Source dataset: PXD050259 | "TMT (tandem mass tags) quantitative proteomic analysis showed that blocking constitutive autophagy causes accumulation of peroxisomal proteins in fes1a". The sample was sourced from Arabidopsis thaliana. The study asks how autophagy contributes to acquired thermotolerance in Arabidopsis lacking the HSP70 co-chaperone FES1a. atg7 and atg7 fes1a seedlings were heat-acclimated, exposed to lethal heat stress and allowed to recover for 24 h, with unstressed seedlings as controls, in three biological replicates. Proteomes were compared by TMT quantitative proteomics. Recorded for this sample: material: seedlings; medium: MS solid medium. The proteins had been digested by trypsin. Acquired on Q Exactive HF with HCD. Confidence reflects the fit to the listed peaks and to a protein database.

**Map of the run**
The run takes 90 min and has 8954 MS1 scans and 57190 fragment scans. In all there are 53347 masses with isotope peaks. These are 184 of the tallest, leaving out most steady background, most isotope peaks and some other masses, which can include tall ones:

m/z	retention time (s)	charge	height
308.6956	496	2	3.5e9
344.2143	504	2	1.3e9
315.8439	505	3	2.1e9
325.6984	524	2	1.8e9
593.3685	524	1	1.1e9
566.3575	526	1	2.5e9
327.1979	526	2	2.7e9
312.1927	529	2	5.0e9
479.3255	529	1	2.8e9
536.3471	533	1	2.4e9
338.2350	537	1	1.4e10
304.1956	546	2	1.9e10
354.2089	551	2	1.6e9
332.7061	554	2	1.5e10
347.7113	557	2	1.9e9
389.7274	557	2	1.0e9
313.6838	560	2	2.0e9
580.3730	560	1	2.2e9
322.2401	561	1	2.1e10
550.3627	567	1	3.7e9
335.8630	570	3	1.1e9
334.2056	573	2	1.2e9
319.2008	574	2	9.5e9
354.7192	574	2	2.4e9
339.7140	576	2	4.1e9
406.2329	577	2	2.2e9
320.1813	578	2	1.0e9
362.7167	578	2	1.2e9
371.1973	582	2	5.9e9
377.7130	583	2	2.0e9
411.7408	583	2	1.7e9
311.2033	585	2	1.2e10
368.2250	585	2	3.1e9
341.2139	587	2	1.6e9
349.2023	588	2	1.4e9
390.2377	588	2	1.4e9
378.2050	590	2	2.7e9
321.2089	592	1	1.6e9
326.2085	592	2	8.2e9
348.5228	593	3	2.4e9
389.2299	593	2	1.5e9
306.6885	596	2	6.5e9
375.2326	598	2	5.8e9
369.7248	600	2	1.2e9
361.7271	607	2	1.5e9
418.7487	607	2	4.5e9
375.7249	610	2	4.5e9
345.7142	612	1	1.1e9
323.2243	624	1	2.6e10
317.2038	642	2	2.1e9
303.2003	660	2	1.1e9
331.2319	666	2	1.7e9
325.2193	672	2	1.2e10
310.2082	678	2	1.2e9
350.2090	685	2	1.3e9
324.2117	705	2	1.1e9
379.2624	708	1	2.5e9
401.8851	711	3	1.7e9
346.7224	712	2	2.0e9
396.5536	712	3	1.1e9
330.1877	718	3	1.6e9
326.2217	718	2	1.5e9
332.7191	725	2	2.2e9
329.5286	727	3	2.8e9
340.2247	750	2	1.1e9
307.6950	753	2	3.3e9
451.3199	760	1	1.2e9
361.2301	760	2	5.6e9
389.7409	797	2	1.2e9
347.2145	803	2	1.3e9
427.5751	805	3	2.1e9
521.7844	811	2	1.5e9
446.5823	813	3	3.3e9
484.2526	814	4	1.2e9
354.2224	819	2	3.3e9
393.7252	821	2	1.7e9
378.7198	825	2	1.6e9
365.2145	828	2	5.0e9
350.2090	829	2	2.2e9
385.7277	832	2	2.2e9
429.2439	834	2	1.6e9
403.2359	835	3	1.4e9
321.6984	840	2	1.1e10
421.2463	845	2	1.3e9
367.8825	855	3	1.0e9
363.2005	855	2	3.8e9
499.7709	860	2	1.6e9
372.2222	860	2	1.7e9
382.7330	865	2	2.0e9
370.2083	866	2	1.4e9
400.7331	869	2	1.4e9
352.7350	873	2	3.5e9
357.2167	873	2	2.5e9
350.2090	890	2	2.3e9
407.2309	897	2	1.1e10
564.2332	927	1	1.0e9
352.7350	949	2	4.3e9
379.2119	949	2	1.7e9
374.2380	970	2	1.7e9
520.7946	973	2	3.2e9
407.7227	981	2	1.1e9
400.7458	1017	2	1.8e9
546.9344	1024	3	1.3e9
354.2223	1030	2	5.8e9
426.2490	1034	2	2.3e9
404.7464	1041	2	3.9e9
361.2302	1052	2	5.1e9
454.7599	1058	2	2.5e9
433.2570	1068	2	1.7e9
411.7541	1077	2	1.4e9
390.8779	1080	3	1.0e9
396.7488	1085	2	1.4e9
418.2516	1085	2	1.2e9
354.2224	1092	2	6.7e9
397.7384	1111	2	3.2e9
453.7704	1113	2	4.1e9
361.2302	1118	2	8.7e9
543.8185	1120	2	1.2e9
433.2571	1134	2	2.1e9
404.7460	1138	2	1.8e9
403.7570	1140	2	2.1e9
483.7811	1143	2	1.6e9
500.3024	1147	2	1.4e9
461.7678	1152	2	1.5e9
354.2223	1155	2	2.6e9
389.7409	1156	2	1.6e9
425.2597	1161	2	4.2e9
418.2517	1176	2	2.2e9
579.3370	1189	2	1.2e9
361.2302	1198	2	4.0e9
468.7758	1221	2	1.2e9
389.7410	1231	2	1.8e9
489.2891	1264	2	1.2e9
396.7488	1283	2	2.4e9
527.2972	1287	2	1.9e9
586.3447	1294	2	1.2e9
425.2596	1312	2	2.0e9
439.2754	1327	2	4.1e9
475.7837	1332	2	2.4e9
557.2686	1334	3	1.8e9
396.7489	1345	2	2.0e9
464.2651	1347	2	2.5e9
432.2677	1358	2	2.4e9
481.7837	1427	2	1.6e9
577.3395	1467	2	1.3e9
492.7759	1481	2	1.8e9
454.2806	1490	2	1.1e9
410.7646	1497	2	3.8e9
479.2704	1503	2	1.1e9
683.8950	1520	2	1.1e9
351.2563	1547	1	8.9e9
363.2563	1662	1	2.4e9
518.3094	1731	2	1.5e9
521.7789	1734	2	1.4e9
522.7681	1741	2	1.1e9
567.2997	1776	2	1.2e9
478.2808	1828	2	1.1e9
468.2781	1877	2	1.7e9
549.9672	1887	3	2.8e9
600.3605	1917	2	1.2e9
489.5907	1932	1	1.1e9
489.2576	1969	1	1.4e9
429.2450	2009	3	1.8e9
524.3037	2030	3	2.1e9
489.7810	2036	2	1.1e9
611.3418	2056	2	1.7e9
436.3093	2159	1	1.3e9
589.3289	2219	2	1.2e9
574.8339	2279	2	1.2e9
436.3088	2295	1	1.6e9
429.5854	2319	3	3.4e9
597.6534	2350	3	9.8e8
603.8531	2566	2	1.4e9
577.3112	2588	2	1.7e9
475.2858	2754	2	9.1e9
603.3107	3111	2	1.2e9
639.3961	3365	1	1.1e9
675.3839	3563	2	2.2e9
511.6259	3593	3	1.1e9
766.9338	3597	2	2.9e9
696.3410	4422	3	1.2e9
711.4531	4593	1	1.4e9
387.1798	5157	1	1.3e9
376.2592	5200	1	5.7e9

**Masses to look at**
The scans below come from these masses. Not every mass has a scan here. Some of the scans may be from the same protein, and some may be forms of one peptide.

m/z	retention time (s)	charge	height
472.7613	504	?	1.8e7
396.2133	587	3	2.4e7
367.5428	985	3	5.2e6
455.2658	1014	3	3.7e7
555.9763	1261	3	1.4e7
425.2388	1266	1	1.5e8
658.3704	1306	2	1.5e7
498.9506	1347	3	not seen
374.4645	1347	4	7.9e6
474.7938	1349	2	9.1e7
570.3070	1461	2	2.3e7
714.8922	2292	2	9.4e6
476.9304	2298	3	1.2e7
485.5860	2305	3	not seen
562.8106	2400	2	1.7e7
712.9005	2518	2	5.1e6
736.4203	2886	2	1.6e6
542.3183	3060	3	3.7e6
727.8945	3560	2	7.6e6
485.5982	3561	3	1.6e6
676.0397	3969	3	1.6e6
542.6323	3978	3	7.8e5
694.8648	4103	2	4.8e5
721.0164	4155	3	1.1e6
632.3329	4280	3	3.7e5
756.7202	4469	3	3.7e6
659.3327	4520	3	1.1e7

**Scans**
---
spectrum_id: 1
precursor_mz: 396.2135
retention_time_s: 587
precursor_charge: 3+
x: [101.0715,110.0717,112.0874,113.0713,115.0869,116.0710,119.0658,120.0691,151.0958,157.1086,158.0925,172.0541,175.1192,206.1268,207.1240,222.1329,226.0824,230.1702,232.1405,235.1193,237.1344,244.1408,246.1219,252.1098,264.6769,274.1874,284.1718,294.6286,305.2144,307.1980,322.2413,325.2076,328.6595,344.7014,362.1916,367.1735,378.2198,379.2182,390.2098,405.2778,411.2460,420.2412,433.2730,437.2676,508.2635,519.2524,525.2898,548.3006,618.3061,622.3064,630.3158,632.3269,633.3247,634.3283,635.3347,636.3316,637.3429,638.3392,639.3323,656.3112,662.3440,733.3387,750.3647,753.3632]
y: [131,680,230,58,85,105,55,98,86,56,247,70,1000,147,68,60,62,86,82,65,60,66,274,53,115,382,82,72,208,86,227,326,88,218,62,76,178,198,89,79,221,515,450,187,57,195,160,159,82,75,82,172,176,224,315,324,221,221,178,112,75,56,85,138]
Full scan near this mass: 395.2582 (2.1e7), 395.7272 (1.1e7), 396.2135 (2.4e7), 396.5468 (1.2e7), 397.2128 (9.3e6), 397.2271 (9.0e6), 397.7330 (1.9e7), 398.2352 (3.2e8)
Peptide matches:
#1 (+304.21)-DQNNHVR, 99%
Fragment ions:
ion	m/z
Imm-Q	101.0715
Imm-H	110.0717
Imm-R-NH3	112.0874
y1-H2O	157.1086
y1-NH3	158.0925
y1	175.1192
y3++	206.1268
y2	274.1874
whole tag	305.2144
parent-H2O+++	390.2098
y3	411.2460
b1	420.2412
y4-NH3	508.2635
y4	525.2898
b2	548.3006
y5-NH3	622.3064
y5	639.3323
b3	662.3440
y6-NH3	750.3647

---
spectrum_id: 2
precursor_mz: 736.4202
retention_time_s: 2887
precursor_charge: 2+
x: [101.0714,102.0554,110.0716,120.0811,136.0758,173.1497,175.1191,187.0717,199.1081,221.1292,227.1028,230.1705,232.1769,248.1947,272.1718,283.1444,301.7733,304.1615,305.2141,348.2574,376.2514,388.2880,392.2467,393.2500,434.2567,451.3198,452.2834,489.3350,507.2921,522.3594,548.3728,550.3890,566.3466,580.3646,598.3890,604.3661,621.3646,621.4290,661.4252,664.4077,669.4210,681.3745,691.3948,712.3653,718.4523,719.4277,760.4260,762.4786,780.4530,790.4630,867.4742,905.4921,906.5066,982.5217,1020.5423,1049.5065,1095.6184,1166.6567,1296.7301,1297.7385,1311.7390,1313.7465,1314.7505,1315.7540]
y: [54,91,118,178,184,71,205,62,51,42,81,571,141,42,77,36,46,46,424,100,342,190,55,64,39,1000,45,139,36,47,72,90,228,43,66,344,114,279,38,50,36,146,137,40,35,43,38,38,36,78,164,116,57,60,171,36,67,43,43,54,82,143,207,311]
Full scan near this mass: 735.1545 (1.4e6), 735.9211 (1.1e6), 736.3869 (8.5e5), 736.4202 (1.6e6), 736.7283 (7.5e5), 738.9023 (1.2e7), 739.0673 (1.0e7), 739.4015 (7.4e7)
Peptide matches:
#1 (+304.21)-ALDSVDDK(+304.21) as its M+1 isotope, 99%
Fragment ions:
ion	m/z
whole tag	305.2141
a1	348.2574
b1	376.2514
y1	451.3198
b2	489.3350
y2	566.3466
b3	604.3661
y3	681.3745
b4	691.3948
b5	790.4630
y5	867.4742
b6	905.4921

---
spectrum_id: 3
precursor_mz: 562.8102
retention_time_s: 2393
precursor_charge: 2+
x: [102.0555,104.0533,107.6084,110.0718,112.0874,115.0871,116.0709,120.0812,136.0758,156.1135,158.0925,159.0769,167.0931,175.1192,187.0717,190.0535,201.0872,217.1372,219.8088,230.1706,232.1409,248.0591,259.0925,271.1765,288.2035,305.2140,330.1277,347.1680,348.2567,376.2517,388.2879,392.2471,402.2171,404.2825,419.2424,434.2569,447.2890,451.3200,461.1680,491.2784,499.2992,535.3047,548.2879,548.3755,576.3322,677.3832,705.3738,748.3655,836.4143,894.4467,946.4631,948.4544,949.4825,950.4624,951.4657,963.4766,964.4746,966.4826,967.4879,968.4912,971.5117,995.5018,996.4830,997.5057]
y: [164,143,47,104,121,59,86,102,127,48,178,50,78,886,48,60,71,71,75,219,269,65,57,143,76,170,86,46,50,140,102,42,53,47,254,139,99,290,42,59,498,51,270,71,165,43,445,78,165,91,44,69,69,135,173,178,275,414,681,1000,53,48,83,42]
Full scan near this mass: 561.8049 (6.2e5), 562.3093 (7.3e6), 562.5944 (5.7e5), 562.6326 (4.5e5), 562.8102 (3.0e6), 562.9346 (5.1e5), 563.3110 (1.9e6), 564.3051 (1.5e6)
Peptide matches:
#1 (+304.21)-AAEEMIR as its M+1 isotope, 99%
Fragment ions:
ion	m/z
Imm-E	102.0555
Imm-M	104.0533
Imm-R-NH3	112.0874
y1-NH3	158.0925
y1	175.1192
y2-NH3	271.1765
y2	288.2035
whole tag	305.2140
int(AEE)	330.1277
a1	348.2567
b1	376.2517
y3-NH3	402.2171
y3	419.2424
b2	447.2890
int(AEEM)	461.1680
y4	548.2879
b3	576.3322
a4	677.3832
b4	705.3738
y6	748.3655
b5	836.4143

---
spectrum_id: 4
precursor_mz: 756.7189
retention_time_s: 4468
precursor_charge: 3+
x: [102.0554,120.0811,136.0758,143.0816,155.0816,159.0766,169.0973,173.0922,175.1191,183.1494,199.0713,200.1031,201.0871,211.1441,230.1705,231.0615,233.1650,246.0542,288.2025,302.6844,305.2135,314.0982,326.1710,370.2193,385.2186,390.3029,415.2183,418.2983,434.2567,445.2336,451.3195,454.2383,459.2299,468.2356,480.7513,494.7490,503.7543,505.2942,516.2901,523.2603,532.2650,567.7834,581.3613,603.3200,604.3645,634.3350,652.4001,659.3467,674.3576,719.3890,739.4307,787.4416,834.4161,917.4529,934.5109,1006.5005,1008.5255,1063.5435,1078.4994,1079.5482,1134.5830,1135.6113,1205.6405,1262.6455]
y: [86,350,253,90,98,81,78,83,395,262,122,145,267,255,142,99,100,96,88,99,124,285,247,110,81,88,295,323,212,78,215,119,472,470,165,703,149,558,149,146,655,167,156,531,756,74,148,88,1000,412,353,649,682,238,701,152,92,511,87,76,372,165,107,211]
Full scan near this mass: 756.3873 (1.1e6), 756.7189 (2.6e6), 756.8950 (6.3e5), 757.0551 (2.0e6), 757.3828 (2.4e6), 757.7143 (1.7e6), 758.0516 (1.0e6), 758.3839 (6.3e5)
Peptide matches:
#1 (+304.21)-EAVDDTAGAAEFIASNNLR, 99%
Fragment ions:
ion	m/z
Imm-E	102.0554
Imm-F	120.0811
int(AA)	143.0816
int(TA-H2O)	155.0816
int(AS)	159.0766
int(TA)	173.0922
y1	175.1191
int(AGA)	200.1031
int(AE)	201.0871
int(DD)	231.0615
y2	288.2025
whole tag	305.2135
y3-NH3	385.2186
b1	434.2567
b2	505.2942
y4	516.2901
y5	603.3200
b3	604.3645
y6	674.3576
b4	719.3890
y7	787.4416
b5	834.4161
b6-H2O	917.4529
y8	934.5109
b7	1006.5005
y10	1134.5830
y12	1262.6455

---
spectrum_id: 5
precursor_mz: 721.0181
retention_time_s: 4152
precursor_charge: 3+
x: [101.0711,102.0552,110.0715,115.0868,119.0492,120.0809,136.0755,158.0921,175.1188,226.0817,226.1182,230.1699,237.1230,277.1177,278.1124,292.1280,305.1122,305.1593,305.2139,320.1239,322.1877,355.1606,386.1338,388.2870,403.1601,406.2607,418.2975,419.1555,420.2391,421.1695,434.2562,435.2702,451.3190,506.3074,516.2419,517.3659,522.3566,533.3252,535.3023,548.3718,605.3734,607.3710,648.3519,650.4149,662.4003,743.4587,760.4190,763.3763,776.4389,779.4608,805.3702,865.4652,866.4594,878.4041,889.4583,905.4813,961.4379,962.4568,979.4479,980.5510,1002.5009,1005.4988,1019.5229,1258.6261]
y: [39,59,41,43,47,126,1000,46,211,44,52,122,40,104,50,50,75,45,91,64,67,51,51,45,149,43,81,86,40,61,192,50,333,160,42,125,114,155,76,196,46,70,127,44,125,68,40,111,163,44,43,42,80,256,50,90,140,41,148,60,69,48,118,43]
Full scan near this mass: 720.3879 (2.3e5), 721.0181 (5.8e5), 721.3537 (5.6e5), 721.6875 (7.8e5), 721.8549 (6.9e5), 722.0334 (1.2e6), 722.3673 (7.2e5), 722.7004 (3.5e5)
Peptide matches:
#1 (+304.21)-EVDDDTYNENGVALFR, 99%
Fragment ions:
ion	m/z
Imm-E	102.0552
Imm-F	120.0809
Imm-Y	136.0755
y1-NH3	158.0921
y1	175.1188
int(YN)	278.1124
y2-NH3	305.1593
whole tag	305.2139
y2	322.1877
a1	406.2607
b1	434.2562
y3	435.2702
y4	506.3074
b2	533.3252
y5	605.3734
b3	648.3519
y6	662.4003
b4	763.3763
y7	776.4389
b5	878.4041
y8	905.4813
b6-H2O	961.4379
b6	979.4479
y9-NH3	1002.5009
y9	1019.5229

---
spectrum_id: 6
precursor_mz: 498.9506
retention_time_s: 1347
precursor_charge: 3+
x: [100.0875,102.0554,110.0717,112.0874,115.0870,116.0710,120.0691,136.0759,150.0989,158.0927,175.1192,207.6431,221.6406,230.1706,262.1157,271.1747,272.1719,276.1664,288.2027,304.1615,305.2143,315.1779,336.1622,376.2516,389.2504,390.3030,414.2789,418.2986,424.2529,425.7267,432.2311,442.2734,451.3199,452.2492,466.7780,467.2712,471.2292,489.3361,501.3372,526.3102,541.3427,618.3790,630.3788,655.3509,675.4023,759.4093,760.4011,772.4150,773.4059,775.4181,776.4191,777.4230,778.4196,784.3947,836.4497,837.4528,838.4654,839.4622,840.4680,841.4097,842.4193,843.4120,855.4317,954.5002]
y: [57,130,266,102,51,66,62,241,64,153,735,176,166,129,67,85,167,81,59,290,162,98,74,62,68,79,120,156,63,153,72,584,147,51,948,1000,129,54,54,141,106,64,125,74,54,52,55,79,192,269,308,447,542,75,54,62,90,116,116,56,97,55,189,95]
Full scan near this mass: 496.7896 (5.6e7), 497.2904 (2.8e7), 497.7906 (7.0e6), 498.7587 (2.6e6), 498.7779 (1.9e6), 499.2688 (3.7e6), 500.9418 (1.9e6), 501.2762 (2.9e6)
Peptide matches:
#1 (+304.21)-HVVAEEHITR, 99%
Fragment ions:
ion	m/z
Imm-E	102.0554
Imm-H	110.0717
Imm-R-NH3	112.0874
y1-NH3	158.0927
y1	175.1192
b1++	221.6406
b2++	271.1747
y2	276.1664
whole tag	305.2143
y3	389.2504
a1	414.2789
b1	442.2734
y4	526.3102
b2	541.3427
y5	655.3509
y6	784.3947
y7	855.4317
y8	954.5002

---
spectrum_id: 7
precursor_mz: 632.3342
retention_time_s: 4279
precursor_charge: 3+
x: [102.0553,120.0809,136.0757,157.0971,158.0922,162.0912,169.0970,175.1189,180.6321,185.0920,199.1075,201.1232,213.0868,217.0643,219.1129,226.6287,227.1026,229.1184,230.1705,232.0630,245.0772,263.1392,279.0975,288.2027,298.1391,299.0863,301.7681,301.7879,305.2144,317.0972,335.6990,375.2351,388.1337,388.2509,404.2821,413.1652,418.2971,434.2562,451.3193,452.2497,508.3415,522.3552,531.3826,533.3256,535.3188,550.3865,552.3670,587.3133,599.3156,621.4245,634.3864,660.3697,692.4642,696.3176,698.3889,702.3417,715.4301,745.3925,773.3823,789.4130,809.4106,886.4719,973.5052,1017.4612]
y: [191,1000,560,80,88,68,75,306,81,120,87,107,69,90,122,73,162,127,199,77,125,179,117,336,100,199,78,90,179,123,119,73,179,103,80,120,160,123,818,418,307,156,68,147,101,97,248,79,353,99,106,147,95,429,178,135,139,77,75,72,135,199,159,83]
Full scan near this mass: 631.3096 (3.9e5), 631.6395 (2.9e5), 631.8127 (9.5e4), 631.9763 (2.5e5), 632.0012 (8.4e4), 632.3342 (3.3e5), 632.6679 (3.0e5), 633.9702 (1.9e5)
Peptide matches:
#1 (+304.21)-EM(+15.99)DLISPEAVSDLR, 85%
Fragment ions:
ion	m/z
Imm-E	102.0553
y1-NH3	158.0922
y1	175.1189
y2	288.2027
whole tag	305.2144
b1	434.2562
y6	660.3697
b3	696.3176
y7	789.4130
b4	809.4106
y8	886.4719
y9	973.5052

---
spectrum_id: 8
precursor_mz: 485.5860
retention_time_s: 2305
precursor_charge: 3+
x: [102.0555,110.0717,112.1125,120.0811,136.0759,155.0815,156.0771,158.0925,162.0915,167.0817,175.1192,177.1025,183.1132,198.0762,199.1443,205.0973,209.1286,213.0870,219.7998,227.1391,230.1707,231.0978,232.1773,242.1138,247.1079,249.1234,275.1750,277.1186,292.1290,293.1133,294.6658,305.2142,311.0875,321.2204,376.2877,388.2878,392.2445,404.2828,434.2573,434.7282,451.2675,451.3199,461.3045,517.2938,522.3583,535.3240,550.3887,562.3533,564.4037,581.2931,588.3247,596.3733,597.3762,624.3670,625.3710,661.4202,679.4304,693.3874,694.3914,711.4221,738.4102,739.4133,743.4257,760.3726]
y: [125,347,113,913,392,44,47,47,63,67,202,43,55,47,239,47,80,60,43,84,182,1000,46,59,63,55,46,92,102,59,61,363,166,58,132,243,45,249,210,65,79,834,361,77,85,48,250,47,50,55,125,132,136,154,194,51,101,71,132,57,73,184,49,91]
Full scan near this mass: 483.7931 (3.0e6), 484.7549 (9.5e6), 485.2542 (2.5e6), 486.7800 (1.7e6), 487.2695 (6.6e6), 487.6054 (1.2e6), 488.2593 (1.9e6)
Peptide matches:
#1 (+304.21)-EM(+15.99)IGDHYLR as its M+1 isotope, 75%
Fragment ions:
ion	m/z
Imm-E	102.0555
Imm-H	110.0717
Imm-Y	136.0759
y1-NH3	158.0925
y1	175.1192
y4++	294.6658
whole tag	305.2142
b1	434.2573
y3	451.2675
b2-CH4SO	517.2938
b2	581.2931
y4	588.3247
y6	760.3726

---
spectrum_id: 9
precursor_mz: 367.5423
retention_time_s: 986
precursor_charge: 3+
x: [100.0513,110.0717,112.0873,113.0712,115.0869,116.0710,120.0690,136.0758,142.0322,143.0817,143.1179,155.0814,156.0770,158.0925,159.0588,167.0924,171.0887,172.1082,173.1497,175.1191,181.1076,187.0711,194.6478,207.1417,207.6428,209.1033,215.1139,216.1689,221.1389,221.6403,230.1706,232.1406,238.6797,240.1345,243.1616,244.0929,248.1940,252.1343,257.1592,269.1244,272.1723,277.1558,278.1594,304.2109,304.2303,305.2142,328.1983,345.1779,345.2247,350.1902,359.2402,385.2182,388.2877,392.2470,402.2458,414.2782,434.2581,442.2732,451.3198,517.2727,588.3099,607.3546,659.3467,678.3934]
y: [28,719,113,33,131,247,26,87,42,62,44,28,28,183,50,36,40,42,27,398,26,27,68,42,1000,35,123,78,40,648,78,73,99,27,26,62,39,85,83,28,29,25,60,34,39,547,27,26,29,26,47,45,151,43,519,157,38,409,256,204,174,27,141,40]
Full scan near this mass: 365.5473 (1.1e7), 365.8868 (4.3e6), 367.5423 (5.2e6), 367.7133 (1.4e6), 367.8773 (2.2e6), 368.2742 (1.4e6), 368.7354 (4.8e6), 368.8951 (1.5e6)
Peptide matches:
#1 (+304.21)-HAADGLGR, 99%
Fragment ions:
ion	m/z
Imm-H	110.0717
Imm-R-NH3	112.0873
int(AA-CO)	115.0869
int(AA)	143.0817
y1-NH3	158.0925
y1	175.1191
int(AD)	187.0711
y2-NH3	215.1139
b1++	221.6403
y2	232.1406
int(ADG)	244.0929
b2++	257.1592
whole tag	305.2142
y3-NH3	328.1983
y3	345.2247
b4++	350.1902
y4-NH3	385.2182
y4	402.2458
a1	414.2782
b1	442.2732
y5	517.2727
y6	588.3099
y7	659.3467

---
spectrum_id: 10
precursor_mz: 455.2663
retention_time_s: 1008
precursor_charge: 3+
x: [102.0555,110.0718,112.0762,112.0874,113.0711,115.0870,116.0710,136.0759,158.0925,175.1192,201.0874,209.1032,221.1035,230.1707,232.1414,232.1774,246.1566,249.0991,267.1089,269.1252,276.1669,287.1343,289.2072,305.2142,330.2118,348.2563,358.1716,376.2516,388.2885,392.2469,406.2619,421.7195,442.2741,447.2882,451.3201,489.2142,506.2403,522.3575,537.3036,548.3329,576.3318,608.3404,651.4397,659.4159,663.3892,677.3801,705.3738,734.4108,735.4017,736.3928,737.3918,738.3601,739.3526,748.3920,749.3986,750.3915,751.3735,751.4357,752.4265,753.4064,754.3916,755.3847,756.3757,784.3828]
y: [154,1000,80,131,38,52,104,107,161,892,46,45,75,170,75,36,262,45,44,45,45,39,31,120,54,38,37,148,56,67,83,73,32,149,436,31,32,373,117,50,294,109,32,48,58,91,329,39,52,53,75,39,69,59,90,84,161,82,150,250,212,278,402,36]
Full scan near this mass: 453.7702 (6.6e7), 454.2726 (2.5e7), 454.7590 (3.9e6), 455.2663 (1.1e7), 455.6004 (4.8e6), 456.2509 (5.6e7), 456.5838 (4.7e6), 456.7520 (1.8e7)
Peptide matches:
#1 (+304.21)-AAEEHAK(+304.21), 99%
Fragment ions:
ion	m/z
Imm-E	102.0555
Imm-H	110.0718
whole tag	305.2142
y3++	330.2118
a1	348.2563
b1	376.2516
b5++	421.7195
b2	447.2882
y1	451.3201
y2	522.3575
a3	548.3329
b3	576.3318
y3	659.4159
a4	677.3801
b4	705.3738

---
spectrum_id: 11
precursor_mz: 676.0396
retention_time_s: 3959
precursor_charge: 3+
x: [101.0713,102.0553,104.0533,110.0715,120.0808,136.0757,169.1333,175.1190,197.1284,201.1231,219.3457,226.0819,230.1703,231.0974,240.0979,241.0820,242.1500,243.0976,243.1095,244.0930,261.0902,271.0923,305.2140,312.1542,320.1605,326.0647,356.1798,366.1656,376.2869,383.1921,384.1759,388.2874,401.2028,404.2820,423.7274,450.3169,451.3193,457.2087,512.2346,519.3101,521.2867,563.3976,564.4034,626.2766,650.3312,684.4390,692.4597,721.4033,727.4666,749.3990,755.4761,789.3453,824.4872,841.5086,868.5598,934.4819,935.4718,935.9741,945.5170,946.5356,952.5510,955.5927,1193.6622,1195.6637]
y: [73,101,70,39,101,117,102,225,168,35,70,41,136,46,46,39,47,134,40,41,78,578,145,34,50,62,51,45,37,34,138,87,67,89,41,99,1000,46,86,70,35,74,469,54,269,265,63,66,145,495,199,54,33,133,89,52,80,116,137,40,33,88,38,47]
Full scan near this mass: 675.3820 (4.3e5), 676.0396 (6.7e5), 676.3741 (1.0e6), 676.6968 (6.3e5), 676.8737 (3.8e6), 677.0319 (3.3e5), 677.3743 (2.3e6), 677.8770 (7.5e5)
Peptide matches:
#1 (+304.21)-SEEVPVMEEQLK(+304.21), 99%
Fragment ions:
ion	m/z
Imm-Q	101.0713
Imm-E	102.0553
Imm-M	104.0533
whole tag	305.2140
y1	451.3193
int(PVME)	457.2087
b2	521.2867
y2	564.4034
b3	650.3312
y3	692.4597
a4	721.4033
b4	749.3990
b6	945.5170

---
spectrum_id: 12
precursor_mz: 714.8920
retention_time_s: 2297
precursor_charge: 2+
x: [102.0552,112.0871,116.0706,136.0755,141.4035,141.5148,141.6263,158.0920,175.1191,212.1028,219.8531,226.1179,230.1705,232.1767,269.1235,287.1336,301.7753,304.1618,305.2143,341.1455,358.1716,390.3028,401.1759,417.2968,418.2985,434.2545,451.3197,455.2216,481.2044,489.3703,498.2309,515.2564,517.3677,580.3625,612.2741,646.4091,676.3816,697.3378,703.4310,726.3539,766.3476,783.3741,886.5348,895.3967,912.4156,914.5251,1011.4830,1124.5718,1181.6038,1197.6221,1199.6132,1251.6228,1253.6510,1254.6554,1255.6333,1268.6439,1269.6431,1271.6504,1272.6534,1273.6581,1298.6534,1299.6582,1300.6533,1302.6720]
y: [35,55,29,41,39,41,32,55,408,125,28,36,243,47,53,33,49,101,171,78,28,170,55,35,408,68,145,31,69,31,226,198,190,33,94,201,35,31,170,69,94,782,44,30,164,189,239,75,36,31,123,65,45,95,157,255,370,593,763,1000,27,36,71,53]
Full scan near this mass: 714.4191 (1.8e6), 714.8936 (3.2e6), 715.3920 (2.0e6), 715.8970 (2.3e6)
Peptide matches:
#1 (+304.21)-LVEGPNPNER, 99%
Fragment ions:
ion	m/z
Imm-E	102.0552
Imm-R-NH3	112.0871
y1-NH3	158.0920
y1	175.1191
int(PN)	212.1028
int(GPN)	269.1235
y2-NH3	287.1336
y2	304.1618
whole tag	305.2143
int(PNE)	341.1455
a1	390.3028
y3-NH3	401.1759
b1	418.2985
a2	489.3703
y4-NH3	498.2309
y4	515.2564
b2	517.3677
y5-NH3	612.2741
b3	646.4091
b4	703.4310
y6	726.3539
y7-NH3	766.3476
y7	783.3741
a6	886.5348
y8-NH3	895.3967
y8	912.4156
b6	914.5251
y9	1011.4830
b9	1254.6554

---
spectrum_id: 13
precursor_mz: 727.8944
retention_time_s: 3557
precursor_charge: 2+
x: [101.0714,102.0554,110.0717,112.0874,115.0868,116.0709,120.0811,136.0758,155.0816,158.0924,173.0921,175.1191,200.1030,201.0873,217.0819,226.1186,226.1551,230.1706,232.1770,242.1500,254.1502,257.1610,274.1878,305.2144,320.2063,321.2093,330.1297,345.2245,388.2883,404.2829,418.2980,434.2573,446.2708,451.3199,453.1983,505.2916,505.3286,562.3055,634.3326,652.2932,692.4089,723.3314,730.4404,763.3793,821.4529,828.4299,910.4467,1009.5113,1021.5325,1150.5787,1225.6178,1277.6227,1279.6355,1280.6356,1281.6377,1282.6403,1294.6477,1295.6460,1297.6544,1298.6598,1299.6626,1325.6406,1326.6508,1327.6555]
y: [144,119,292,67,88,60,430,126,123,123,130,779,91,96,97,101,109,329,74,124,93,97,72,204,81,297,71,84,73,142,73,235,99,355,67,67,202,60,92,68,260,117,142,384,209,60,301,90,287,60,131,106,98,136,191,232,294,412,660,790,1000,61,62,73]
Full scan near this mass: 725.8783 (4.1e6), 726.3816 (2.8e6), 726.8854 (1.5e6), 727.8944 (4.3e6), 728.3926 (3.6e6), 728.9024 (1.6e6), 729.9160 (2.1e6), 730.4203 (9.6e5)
Peptide matches:
#1 (+304.21)-EAEEFVTAVR, 99%
Fragment ions:
ion	m/z
Imm-E	102.0554
Imm-R-NH3	112.0874
Imm-F	120.0811
y1-NH3	158.0924
y1	175.1191
y2-NH3	257.1610
y2	274.1878
whole tag	305.2144
int(AEE)	330.1297
y3	345.2245
b1	434.2573
y4	446.2708
b2	505.2916
b3	634.3326
y6	692.4089
b4	763.3793
y7	821.4529
b5	910.4467
b6	1009.5113
y9	1021.5325

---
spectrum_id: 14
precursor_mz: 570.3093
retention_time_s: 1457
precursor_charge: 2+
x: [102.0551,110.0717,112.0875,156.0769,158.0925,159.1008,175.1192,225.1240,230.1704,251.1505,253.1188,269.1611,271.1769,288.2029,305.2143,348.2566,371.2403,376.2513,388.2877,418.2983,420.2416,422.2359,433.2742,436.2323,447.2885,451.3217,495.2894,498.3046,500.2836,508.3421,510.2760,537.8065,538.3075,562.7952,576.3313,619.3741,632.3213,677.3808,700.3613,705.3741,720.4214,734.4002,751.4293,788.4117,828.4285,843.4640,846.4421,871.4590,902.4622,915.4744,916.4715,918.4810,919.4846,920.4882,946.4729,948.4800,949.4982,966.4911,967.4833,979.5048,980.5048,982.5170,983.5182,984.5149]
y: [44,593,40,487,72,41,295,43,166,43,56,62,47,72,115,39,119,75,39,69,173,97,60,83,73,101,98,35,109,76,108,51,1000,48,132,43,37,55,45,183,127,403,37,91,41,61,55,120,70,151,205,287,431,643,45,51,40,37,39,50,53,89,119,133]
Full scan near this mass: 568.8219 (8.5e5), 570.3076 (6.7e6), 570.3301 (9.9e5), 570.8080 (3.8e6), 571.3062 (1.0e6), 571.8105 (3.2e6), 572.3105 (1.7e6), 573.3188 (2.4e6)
Peptide matches:
#1 (+304.21)-AAEEM(+15.99)IR, 90%
Fragment ions:
ion	m/z
Imm-E	102.0551
Imm-R-NH3	112.0875
y1-NH3	158.0925
y1	175.1192
y2-NH3	271.1769
y2	288.2029
whole tag	305.2143
a1	348.2566
y3-CH4SO	371.2403
b1	376.2513
b2	447.2885
y4-CH4SO	500.2836
parent-CH4SO++	538.3075
b3	576.3313
a4	677.3808
y6-CH4SO	700.3613
b4	705.3741
b5-CH4SO	788.4117

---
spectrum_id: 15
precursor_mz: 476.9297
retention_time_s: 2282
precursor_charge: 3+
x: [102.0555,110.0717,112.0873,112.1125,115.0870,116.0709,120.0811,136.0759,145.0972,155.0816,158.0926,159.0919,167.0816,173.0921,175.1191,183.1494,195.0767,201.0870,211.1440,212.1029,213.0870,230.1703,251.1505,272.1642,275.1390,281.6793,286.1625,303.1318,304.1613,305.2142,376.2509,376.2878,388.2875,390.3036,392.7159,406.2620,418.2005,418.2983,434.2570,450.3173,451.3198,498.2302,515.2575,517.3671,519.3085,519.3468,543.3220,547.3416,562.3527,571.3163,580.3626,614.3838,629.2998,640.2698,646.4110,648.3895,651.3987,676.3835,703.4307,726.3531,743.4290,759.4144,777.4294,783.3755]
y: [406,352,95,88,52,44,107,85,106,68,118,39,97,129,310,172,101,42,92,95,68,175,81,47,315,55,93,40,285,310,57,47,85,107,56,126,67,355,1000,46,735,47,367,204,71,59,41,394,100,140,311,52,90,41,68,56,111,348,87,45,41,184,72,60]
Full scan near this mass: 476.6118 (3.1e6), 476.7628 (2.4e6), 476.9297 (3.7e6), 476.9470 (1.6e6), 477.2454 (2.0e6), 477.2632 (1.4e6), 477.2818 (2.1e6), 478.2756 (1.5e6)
The same neutral mass as scan 12, in a different charge state and at about the same time. The peaks in common include that scan's b2, b3, b4, y1, y2, y4, y6 and y7.
Peptide matches:
#1 (+304.21)-LVEGPNPNER, 99%
Fragment ions:
ion	m/z
Imm-E	102.0555
Imm-R-NH3	112.0873
y1-NH3	158.0926
y1	175.1191
y2	304.1613
whole tag	305.2142
a1	390.3036
y3	418.2005
b1	418.2983
y4-NH3	498.2302
y4	515.2575
b2	517.3671
y5	629.2998
b3	646.4110
b4	703.4307
y6	726.3531
y7	783.3755

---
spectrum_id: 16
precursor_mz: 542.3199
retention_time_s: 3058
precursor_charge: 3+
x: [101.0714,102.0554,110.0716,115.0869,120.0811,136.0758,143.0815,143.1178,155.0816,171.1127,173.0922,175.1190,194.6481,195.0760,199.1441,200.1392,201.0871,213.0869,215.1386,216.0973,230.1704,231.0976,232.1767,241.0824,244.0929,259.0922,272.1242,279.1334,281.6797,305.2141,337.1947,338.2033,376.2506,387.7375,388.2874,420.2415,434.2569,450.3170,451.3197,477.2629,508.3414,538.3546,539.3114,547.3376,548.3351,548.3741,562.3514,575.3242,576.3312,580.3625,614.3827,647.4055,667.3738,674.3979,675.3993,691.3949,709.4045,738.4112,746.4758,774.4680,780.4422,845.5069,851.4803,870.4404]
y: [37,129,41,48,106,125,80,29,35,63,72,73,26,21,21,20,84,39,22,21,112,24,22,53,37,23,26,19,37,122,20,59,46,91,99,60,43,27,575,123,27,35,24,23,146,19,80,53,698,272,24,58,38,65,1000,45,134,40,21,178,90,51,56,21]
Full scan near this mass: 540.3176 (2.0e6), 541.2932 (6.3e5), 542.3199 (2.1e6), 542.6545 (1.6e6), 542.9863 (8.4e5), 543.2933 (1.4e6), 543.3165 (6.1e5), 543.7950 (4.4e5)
Peptide matches:
#1 (+304.21)-DGVVVAAEEK(+304.21), 99%
Fragment ions:
ion	m/z
Imm-E	102.0554
int(AA-CO)	115.0869
int(AA)	143.0815
int(VA-CO)	143.1178
int(VA)	171.1127
int(AE-CO)	173.0922
int(VV)	199.1441
int(AE)	201.0871
int(EE-CO)	231.0976
int(EE-H2O)	241.0824
int(EE)	259.0922
int(AAE)	272.1242
y2-H2O++	281.6797
whole tag	305.2141
b1	420.2415
y1	451.3197
b2	477.2629
a3	548.3351
y2-H2O	562.3514
b3	576.3312
y2	580.3625
a4	647.4055
b4	675.3993
y3-H2O	691.3949
y3	709.4045
a5	746.4758
b5	774.4680
y4	780.4422
b6	845.5069
y5	851.4803

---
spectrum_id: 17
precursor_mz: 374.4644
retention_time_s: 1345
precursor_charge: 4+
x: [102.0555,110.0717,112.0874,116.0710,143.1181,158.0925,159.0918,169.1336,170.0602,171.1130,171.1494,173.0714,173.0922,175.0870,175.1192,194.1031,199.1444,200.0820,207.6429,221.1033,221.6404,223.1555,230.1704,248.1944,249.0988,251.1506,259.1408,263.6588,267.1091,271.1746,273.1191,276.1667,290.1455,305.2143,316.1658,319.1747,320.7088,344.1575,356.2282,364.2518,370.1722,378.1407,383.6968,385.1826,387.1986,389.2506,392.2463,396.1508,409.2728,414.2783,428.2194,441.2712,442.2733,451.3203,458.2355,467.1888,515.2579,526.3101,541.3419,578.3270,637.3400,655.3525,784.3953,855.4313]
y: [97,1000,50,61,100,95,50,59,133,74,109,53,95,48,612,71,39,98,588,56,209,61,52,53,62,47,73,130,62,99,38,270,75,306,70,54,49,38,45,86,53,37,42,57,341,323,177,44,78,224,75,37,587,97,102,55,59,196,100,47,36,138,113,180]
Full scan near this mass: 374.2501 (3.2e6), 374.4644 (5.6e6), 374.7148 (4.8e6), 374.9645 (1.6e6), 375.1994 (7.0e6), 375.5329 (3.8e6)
Same neutral mass as scan 6, at another charge and at about the same time. Recurring here: scan 6's b2++, y1, y2, y3, y4, y5, y6 and y7.
Peptide matches:
#1 (+304.21)-HVVAEEHITR, 99%
Fragment ions:
ion	m/z
Imm-E	102.0555
Imm-H	110.0717
Imm-R-NH3	112.0874
int(VA-CO)	143.1181
y1-NH3	158.0925
int(VA)	171.1130
int(VV-CO)	171.1494
y1	175.1192
int(VV)	199.1444
b1++	221.6404
int(HI-CO)	223.1555
int(EH-H2O)	249.0988
int(HI)	251.1506
y2-NH3	259.1408
y4++	263.6588
int(EH)	267.1091
b2++	271.1746
y2	276.1667
whole tag	305.2143
y5-H2O++	319.1747
b3++	320.7088
b4++	356.2282
int(EEH-H2O)	378.1407
y6-H2O++	383.6968
y3	389.2506
int(EEH)	396.1508
a1	414.2783
y7++	428.2194
b1	442.2733
int(AEEH)	467.1888
y4	526.3101
b2	541.3419
y5-H2O	637.3400
y5	655.3525
y6	784.3953
y7	855.4313

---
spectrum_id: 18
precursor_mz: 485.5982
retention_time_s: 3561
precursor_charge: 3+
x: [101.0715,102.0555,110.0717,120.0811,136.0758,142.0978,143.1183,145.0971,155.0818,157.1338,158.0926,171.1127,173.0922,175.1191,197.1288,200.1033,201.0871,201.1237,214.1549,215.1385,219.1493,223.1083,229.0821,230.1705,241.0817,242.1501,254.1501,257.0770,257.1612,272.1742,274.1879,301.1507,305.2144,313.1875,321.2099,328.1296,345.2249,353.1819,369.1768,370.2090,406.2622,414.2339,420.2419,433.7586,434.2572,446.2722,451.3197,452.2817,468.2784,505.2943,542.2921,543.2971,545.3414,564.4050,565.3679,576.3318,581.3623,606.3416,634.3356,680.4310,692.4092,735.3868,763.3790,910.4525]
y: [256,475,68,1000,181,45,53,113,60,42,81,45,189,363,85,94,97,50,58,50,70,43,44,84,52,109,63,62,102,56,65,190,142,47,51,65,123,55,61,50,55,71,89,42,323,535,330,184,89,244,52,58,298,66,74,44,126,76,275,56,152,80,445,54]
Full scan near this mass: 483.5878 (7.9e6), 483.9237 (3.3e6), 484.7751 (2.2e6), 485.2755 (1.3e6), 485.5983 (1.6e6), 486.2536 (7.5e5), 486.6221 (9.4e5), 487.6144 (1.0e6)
The same neutral mass as scan 13, in a different charge state and at about the same time. Recurring here: that scan's b3, b4, b5, y1, y2, y3, y4 and y6.
Peptide matches:
#1 (+304.21)-EAEEFVTAVR, 99%
Fragment ions:
ion	m/z
Imm-E	102.0555
Imm-F	120.0811
int(AV-CO)	143.1183
int(TA-CO)	145.0971
int(TA-H2O)	155.0818
y1-NH3	158.0926
int(AV)	171.1127
int(TA)	173.0922
y1	175.1191
int(AE)	201.0871
int(VT)	201.1237
y2-NH3	257.1612
y2	274.1879
whole tag	305.2144
y3	345.2249
a1	406.2622
b1	434.2572
y4	446.2722
b2	505.2943
y5	545.3414
a3	606.3416
b3	634.3356
y6	692.4092
a4	735.3868
b4	763.3790
b5	910.4525

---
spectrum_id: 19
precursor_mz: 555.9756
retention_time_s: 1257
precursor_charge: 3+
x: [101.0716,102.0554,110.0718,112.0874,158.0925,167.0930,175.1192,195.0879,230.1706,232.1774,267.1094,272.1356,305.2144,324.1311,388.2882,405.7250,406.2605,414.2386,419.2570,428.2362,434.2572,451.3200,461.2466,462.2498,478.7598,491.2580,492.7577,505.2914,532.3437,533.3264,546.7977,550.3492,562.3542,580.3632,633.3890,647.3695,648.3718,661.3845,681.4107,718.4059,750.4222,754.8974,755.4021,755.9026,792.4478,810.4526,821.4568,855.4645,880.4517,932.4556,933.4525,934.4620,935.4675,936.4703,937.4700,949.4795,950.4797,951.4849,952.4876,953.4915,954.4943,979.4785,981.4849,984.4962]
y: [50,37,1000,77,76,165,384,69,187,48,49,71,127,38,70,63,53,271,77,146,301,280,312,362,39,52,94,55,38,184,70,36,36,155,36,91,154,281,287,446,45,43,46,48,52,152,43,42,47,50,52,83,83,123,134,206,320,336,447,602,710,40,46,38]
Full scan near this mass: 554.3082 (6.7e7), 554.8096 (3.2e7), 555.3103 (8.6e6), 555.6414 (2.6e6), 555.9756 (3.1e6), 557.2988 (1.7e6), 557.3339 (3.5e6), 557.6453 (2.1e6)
Peptide matches:
#1 (+304.21)-EVQGHETEK(+304.21) as its M+1 isotope, 99%
Fragment ions:
ion	m/z
Imm-Q	101.0716
Imm-E	102.0554
Imm-H	110.0718
whole tag	305.2144
int(GHE)	324.1311
a1	406.2605
b5++	428.2362
b1	434.2572
y1	451.3200
b6++	492.7577
b2	533.3264
y2-H2O	562.3542
y2	580.3632
a3	633.3890
b3	661.3845
y3	681.4107
b4	718.4059
y4-H2O	792.4478
y4	810.4526
b5	855.4645

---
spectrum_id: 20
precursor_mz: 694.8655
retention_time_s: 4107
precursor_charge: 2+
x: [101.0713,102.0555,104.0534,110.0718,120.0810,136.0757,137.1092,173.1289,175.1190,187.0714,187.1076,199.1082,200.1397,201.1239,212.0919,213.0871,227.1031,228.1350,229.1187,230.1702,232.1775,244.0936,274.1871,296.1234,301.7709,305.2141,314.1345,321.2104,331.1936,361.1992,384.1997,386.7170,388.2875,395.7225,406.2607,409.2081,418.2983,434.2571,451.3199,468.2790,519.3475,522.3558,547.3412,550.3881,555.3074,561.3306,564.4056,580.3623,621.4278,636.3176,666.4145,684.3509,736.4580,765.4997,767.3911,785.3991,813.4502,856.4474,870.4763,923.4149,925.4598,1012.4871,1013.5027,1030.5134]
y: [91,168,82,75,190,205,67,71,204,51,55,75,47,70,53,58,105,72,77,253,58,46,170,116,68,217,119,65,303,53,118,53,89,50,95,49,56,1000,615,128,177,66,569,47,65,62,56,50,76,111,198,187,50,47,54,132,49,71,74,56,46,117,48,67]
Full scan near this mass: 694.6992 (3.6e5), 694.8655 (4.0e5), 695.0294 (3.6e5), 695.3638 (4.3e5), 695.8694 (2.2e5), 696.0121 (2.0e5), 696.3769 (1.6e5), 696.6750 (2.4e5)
Peptide matches:
#1 (+304.21)-YSETASSLNL, 80%
Fragment ions:
ion	m/z
Imm-E	102.0555
Imm-Y	136.0757
y2-H2O	228.1350
y2-NH3	229.1187
whole tag	305.2141
b1	468.2790
b2	555.3074
b3	684.3509
b4-H2O	767.3911
b4	785.3991
b5	856.4474
b6-H2O	925.4598
b7-H2O	1012.4871
b7	1030.5134

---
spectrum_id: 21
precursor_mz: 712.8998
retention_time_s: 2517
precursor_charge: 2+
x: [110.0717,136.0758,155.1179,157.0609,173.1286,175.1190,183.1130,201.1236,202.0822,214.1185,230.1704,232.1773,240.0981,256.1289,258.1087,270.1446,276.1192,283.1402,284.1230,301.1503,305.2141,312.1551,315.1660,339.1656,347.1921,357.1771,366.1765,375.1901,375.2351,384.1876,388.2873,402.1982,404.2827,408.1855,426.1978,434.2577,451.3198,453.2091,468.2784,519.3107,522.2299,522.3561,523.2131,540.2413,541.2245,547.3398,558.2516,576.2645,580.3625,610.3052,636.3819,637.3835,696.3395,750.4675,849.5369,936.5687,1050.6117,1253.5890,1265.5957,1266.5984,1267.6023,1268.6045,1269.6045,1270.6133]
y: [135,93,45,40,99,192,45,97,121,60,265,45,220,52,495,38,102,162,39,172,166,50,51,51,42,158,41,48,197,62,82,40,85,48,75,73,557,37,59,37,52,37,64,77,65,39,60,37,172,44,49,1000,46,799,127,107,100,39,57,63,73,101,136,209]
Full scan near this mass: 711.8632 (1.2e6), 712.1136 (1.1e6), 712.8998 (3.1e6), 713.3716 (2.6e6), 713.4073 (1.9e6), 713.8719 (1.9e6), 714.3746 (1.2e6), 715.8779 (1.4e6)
Peptide matches:
#1 SSTVNSVIGEK(+304.21), 99%
Fragment ions:
ion	m/z
b2-H2O	157.0609
int(TV-CO)	173.1286
int(TV-H2O)	183.1130
int(TV)	201.1236
int(NS)	202.0822
int(VN)	214.1185
b3-H2O	258.1087
b3	276.1192
int(VNS-H2O)	283.1402
int(VNS)	301.1503
whole tag	305.2141
int(TVN)	315.1660
a4	347.1921
b4-H2O	357.1771
b4	375.1901
int(STVN)	402.1982
y1	451.3198
b6-H2O	558.2516
b6	576.2645
y2	580.3625
y3	637.3835
y4	750.4675
y5	849.5369
y6	936.5687
y7	1050.6117

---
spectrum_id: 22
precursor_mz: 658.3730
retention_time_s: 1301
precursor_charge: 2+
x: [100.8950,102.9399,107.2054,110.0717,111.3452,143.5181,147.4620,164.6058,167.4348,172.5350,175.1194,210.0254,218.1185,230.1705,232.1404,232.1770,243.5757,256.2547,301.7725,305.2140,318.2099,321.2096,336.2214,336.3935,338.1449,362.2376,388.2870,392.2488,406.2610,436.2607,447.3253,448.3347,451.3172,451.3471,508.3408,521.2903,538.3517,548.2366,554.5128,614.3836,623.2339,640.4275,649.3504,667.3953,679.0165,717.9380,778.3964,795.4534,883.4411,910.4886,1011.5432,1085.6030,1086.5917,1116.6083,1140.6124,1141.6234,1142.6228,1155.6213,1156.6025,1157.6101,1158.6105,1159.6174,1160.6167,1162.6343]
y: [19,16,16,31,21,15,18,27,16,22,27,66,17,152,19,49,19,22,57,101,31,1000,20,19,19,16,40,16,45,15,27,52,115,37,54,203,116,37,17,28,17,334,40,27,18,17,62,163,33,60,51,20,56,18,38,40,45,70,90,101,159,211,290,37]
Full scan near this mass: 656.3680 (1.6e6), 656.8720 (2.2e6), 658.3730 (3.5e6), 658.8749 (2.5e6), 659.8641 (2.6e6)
Peptide matches:
#1 (+304.21)-TDGAESK(+304.21), 70%
Fragment ions:
ion	m/z
whole tag	305.2140
b1	406.2610
y1	451.3172
b2	521.2903
y2	538.3517
b4	649.3504
y3	667.3953
b5	778.3964
y5	795.4534
y6	910.4886

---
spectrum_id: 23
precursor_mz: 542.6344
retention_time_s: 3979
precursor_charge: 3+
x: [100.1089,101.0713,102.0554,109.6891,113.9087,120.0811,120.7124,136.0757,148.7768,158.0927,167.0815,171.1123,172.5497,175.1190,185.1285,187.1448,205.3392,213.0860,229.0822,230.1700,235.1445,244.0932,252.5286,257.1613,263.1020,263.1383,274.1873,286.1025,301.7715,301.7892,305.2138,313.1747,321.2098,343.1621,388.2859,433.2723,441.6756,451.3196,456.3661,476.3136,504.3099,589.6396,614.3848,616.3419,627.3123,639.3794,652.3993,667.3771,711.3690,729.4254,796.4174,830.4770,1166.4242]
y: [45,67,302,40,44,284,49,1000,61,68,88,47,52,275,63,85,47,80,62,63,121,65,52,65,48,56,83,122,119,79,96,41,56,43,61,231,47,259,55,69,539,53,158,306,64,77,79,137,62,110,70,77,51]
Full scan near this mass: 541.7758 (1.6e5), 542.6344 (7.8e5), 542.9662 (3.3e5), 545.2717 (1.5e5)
Peptide matches:
#1 (+304.21)-GAAYETLNEVVR, 99%
Fragment ions:
ion	m/z
Imm-E	102.0554
Imm-Y	136.0757
y1-NH3	158.0927
y1	175.1190
int(NE)	244.0932
y2-NH3	257.1613
y2	274.1873
whole tag	305.2138
int(NEV)	343.1621
b2	433.2723
a3	476.3136
b3	504.3099
y5	616.3419
a4	639.3794
b4	667.3771
y6	729.4254
b5	796.4174
y7	830.4770

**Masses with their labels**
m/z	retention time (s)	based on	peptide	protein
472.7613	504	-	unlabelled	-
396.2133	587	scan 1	(+304.21)-DQNNHVR	Importin N-terminal domain-containing protein (A0A178VBV4)
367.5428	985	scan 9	(+304.21)-HAADGLGR	hypothetical protein (A0A7G2FCF7)
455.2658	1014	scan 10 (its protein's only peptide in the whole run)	(+304.21)-AAEEHAK(+304.21)	VCL1 (rests on one peptide)
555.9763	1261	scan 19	(+304.21)-EVQGHETEK(+304.21) as its M+1 isotope	VLN4 (or a close relative)
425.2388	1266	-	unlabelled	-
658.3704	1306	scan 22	(+304.21)-TDGAESK(+304.21) (uncertain)	Importin N-terminal domain-containing protein (A0A178VBV4), if the peptide is right
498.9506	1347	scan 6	(+304.21)-HVVAEEHITR	VLN4
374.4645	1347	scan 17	(+304.21)-HVVAEEHITR	VLN4
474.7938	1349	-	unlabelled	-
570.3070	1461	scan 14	(+304.21)-AAEEM(+15.99)IR	VLN4
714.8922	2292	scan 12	(+304.21)-LVEGPNPNER	hypothetical protein (A0A7G2FCF7)
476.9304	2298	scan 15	(+304.21)-LVEGPNPNER	hypothetical protein (A0A7G2FCF7)
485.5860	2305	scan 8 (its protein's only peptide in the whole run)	(+304.21)-EM(+15.99)IGDHYLR as its M+1 isotope (uncertain)	Exocyst subunit Exo70 family protein (A0A384KCC1), if the peptide is right (rests on one peptide)
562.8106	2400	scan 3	(+304.21)-AAEEMIR as its M+1 isotope	VLN4
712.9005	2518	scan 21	SSTVNSVIGEK(+304.21)	hypothetical protein (A0A7G2FCF7)
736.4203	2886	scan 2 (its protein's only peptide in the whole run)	(+304.21)-ALDSVDDK(+304.21) as its M+1 isotope	MBD11 (rests on one peptide)
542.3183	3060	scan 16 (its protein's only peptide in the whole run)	(+304.21)-DGVVVAAEEK(+304.21)	CURT1D (rests on one peptide)
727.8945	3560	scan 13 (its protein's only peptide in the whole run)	(+304.21)-EAEEFVTAVR	Exocyst subunit Exo70 family protein (A0A7G2FNS0) (rests on one peptide)
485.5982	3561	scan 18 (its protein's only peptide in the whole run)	(+304.21)-EAEEFVTAVR	Exocyst subunit Exo70 family protein (A0A7G2FNS0) (rests on one peptide)
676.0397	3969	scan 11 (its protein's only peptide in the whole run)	(+304.21)-SEEVPVMEEQLK(+304.21)	At3g60510 (rests on one peptide)
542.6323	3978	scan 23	(+304.21)-GAAYETLNEVVR	Importin N-terminal domain-containing protein (A0A178VBV4)
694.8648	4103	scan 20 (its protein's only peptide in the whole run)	(+304.21)-YSETASSLNL (uncertain)	At3g05180, if the peptide is right (rests on one peptide)
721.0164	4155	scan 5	(+304.21)-EVDDDTYNENGVALFR	VLN4
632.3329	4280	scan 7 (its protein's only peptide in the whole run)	(+304.21)-EM(+15.99)DLISPEAVSDLR	Exocyst subunit Exo70 family protein (A0A384KCC1) (rests on one peptide)
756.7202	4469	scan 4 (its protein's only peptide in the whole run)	(+304.21)-EAVDDTAGAAEFIASNNLR	ADT6 (rests on one peptide)
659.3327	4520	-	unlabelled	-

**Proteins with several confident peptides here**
- Scans 1 and 23: 2 peptides of Importin N-terminal domain-containing protein (AXX17_At3g08530, A0A178VBV4). These scans cover residues 421-427 and 525-536 of its 873 residues. Scan 22 may belong here too.
- Scans 3, 5, 6, 14, 17 and 19: 4 peptides of Villin-4 (VLN4, O65570). These scans cover residues 101-109, 131-140, 310-316 and 508-523 of its 974 residues. 1 of the peptides could also come from a close relative.
- Scans 9, 12, 15 and 21: 3 peptides of hypothetical protein (AT9943_LOCUS18356, A0A7G2FCF7). These scans cover residues 45-55, 249-258 and 605-612 of its 803 residues.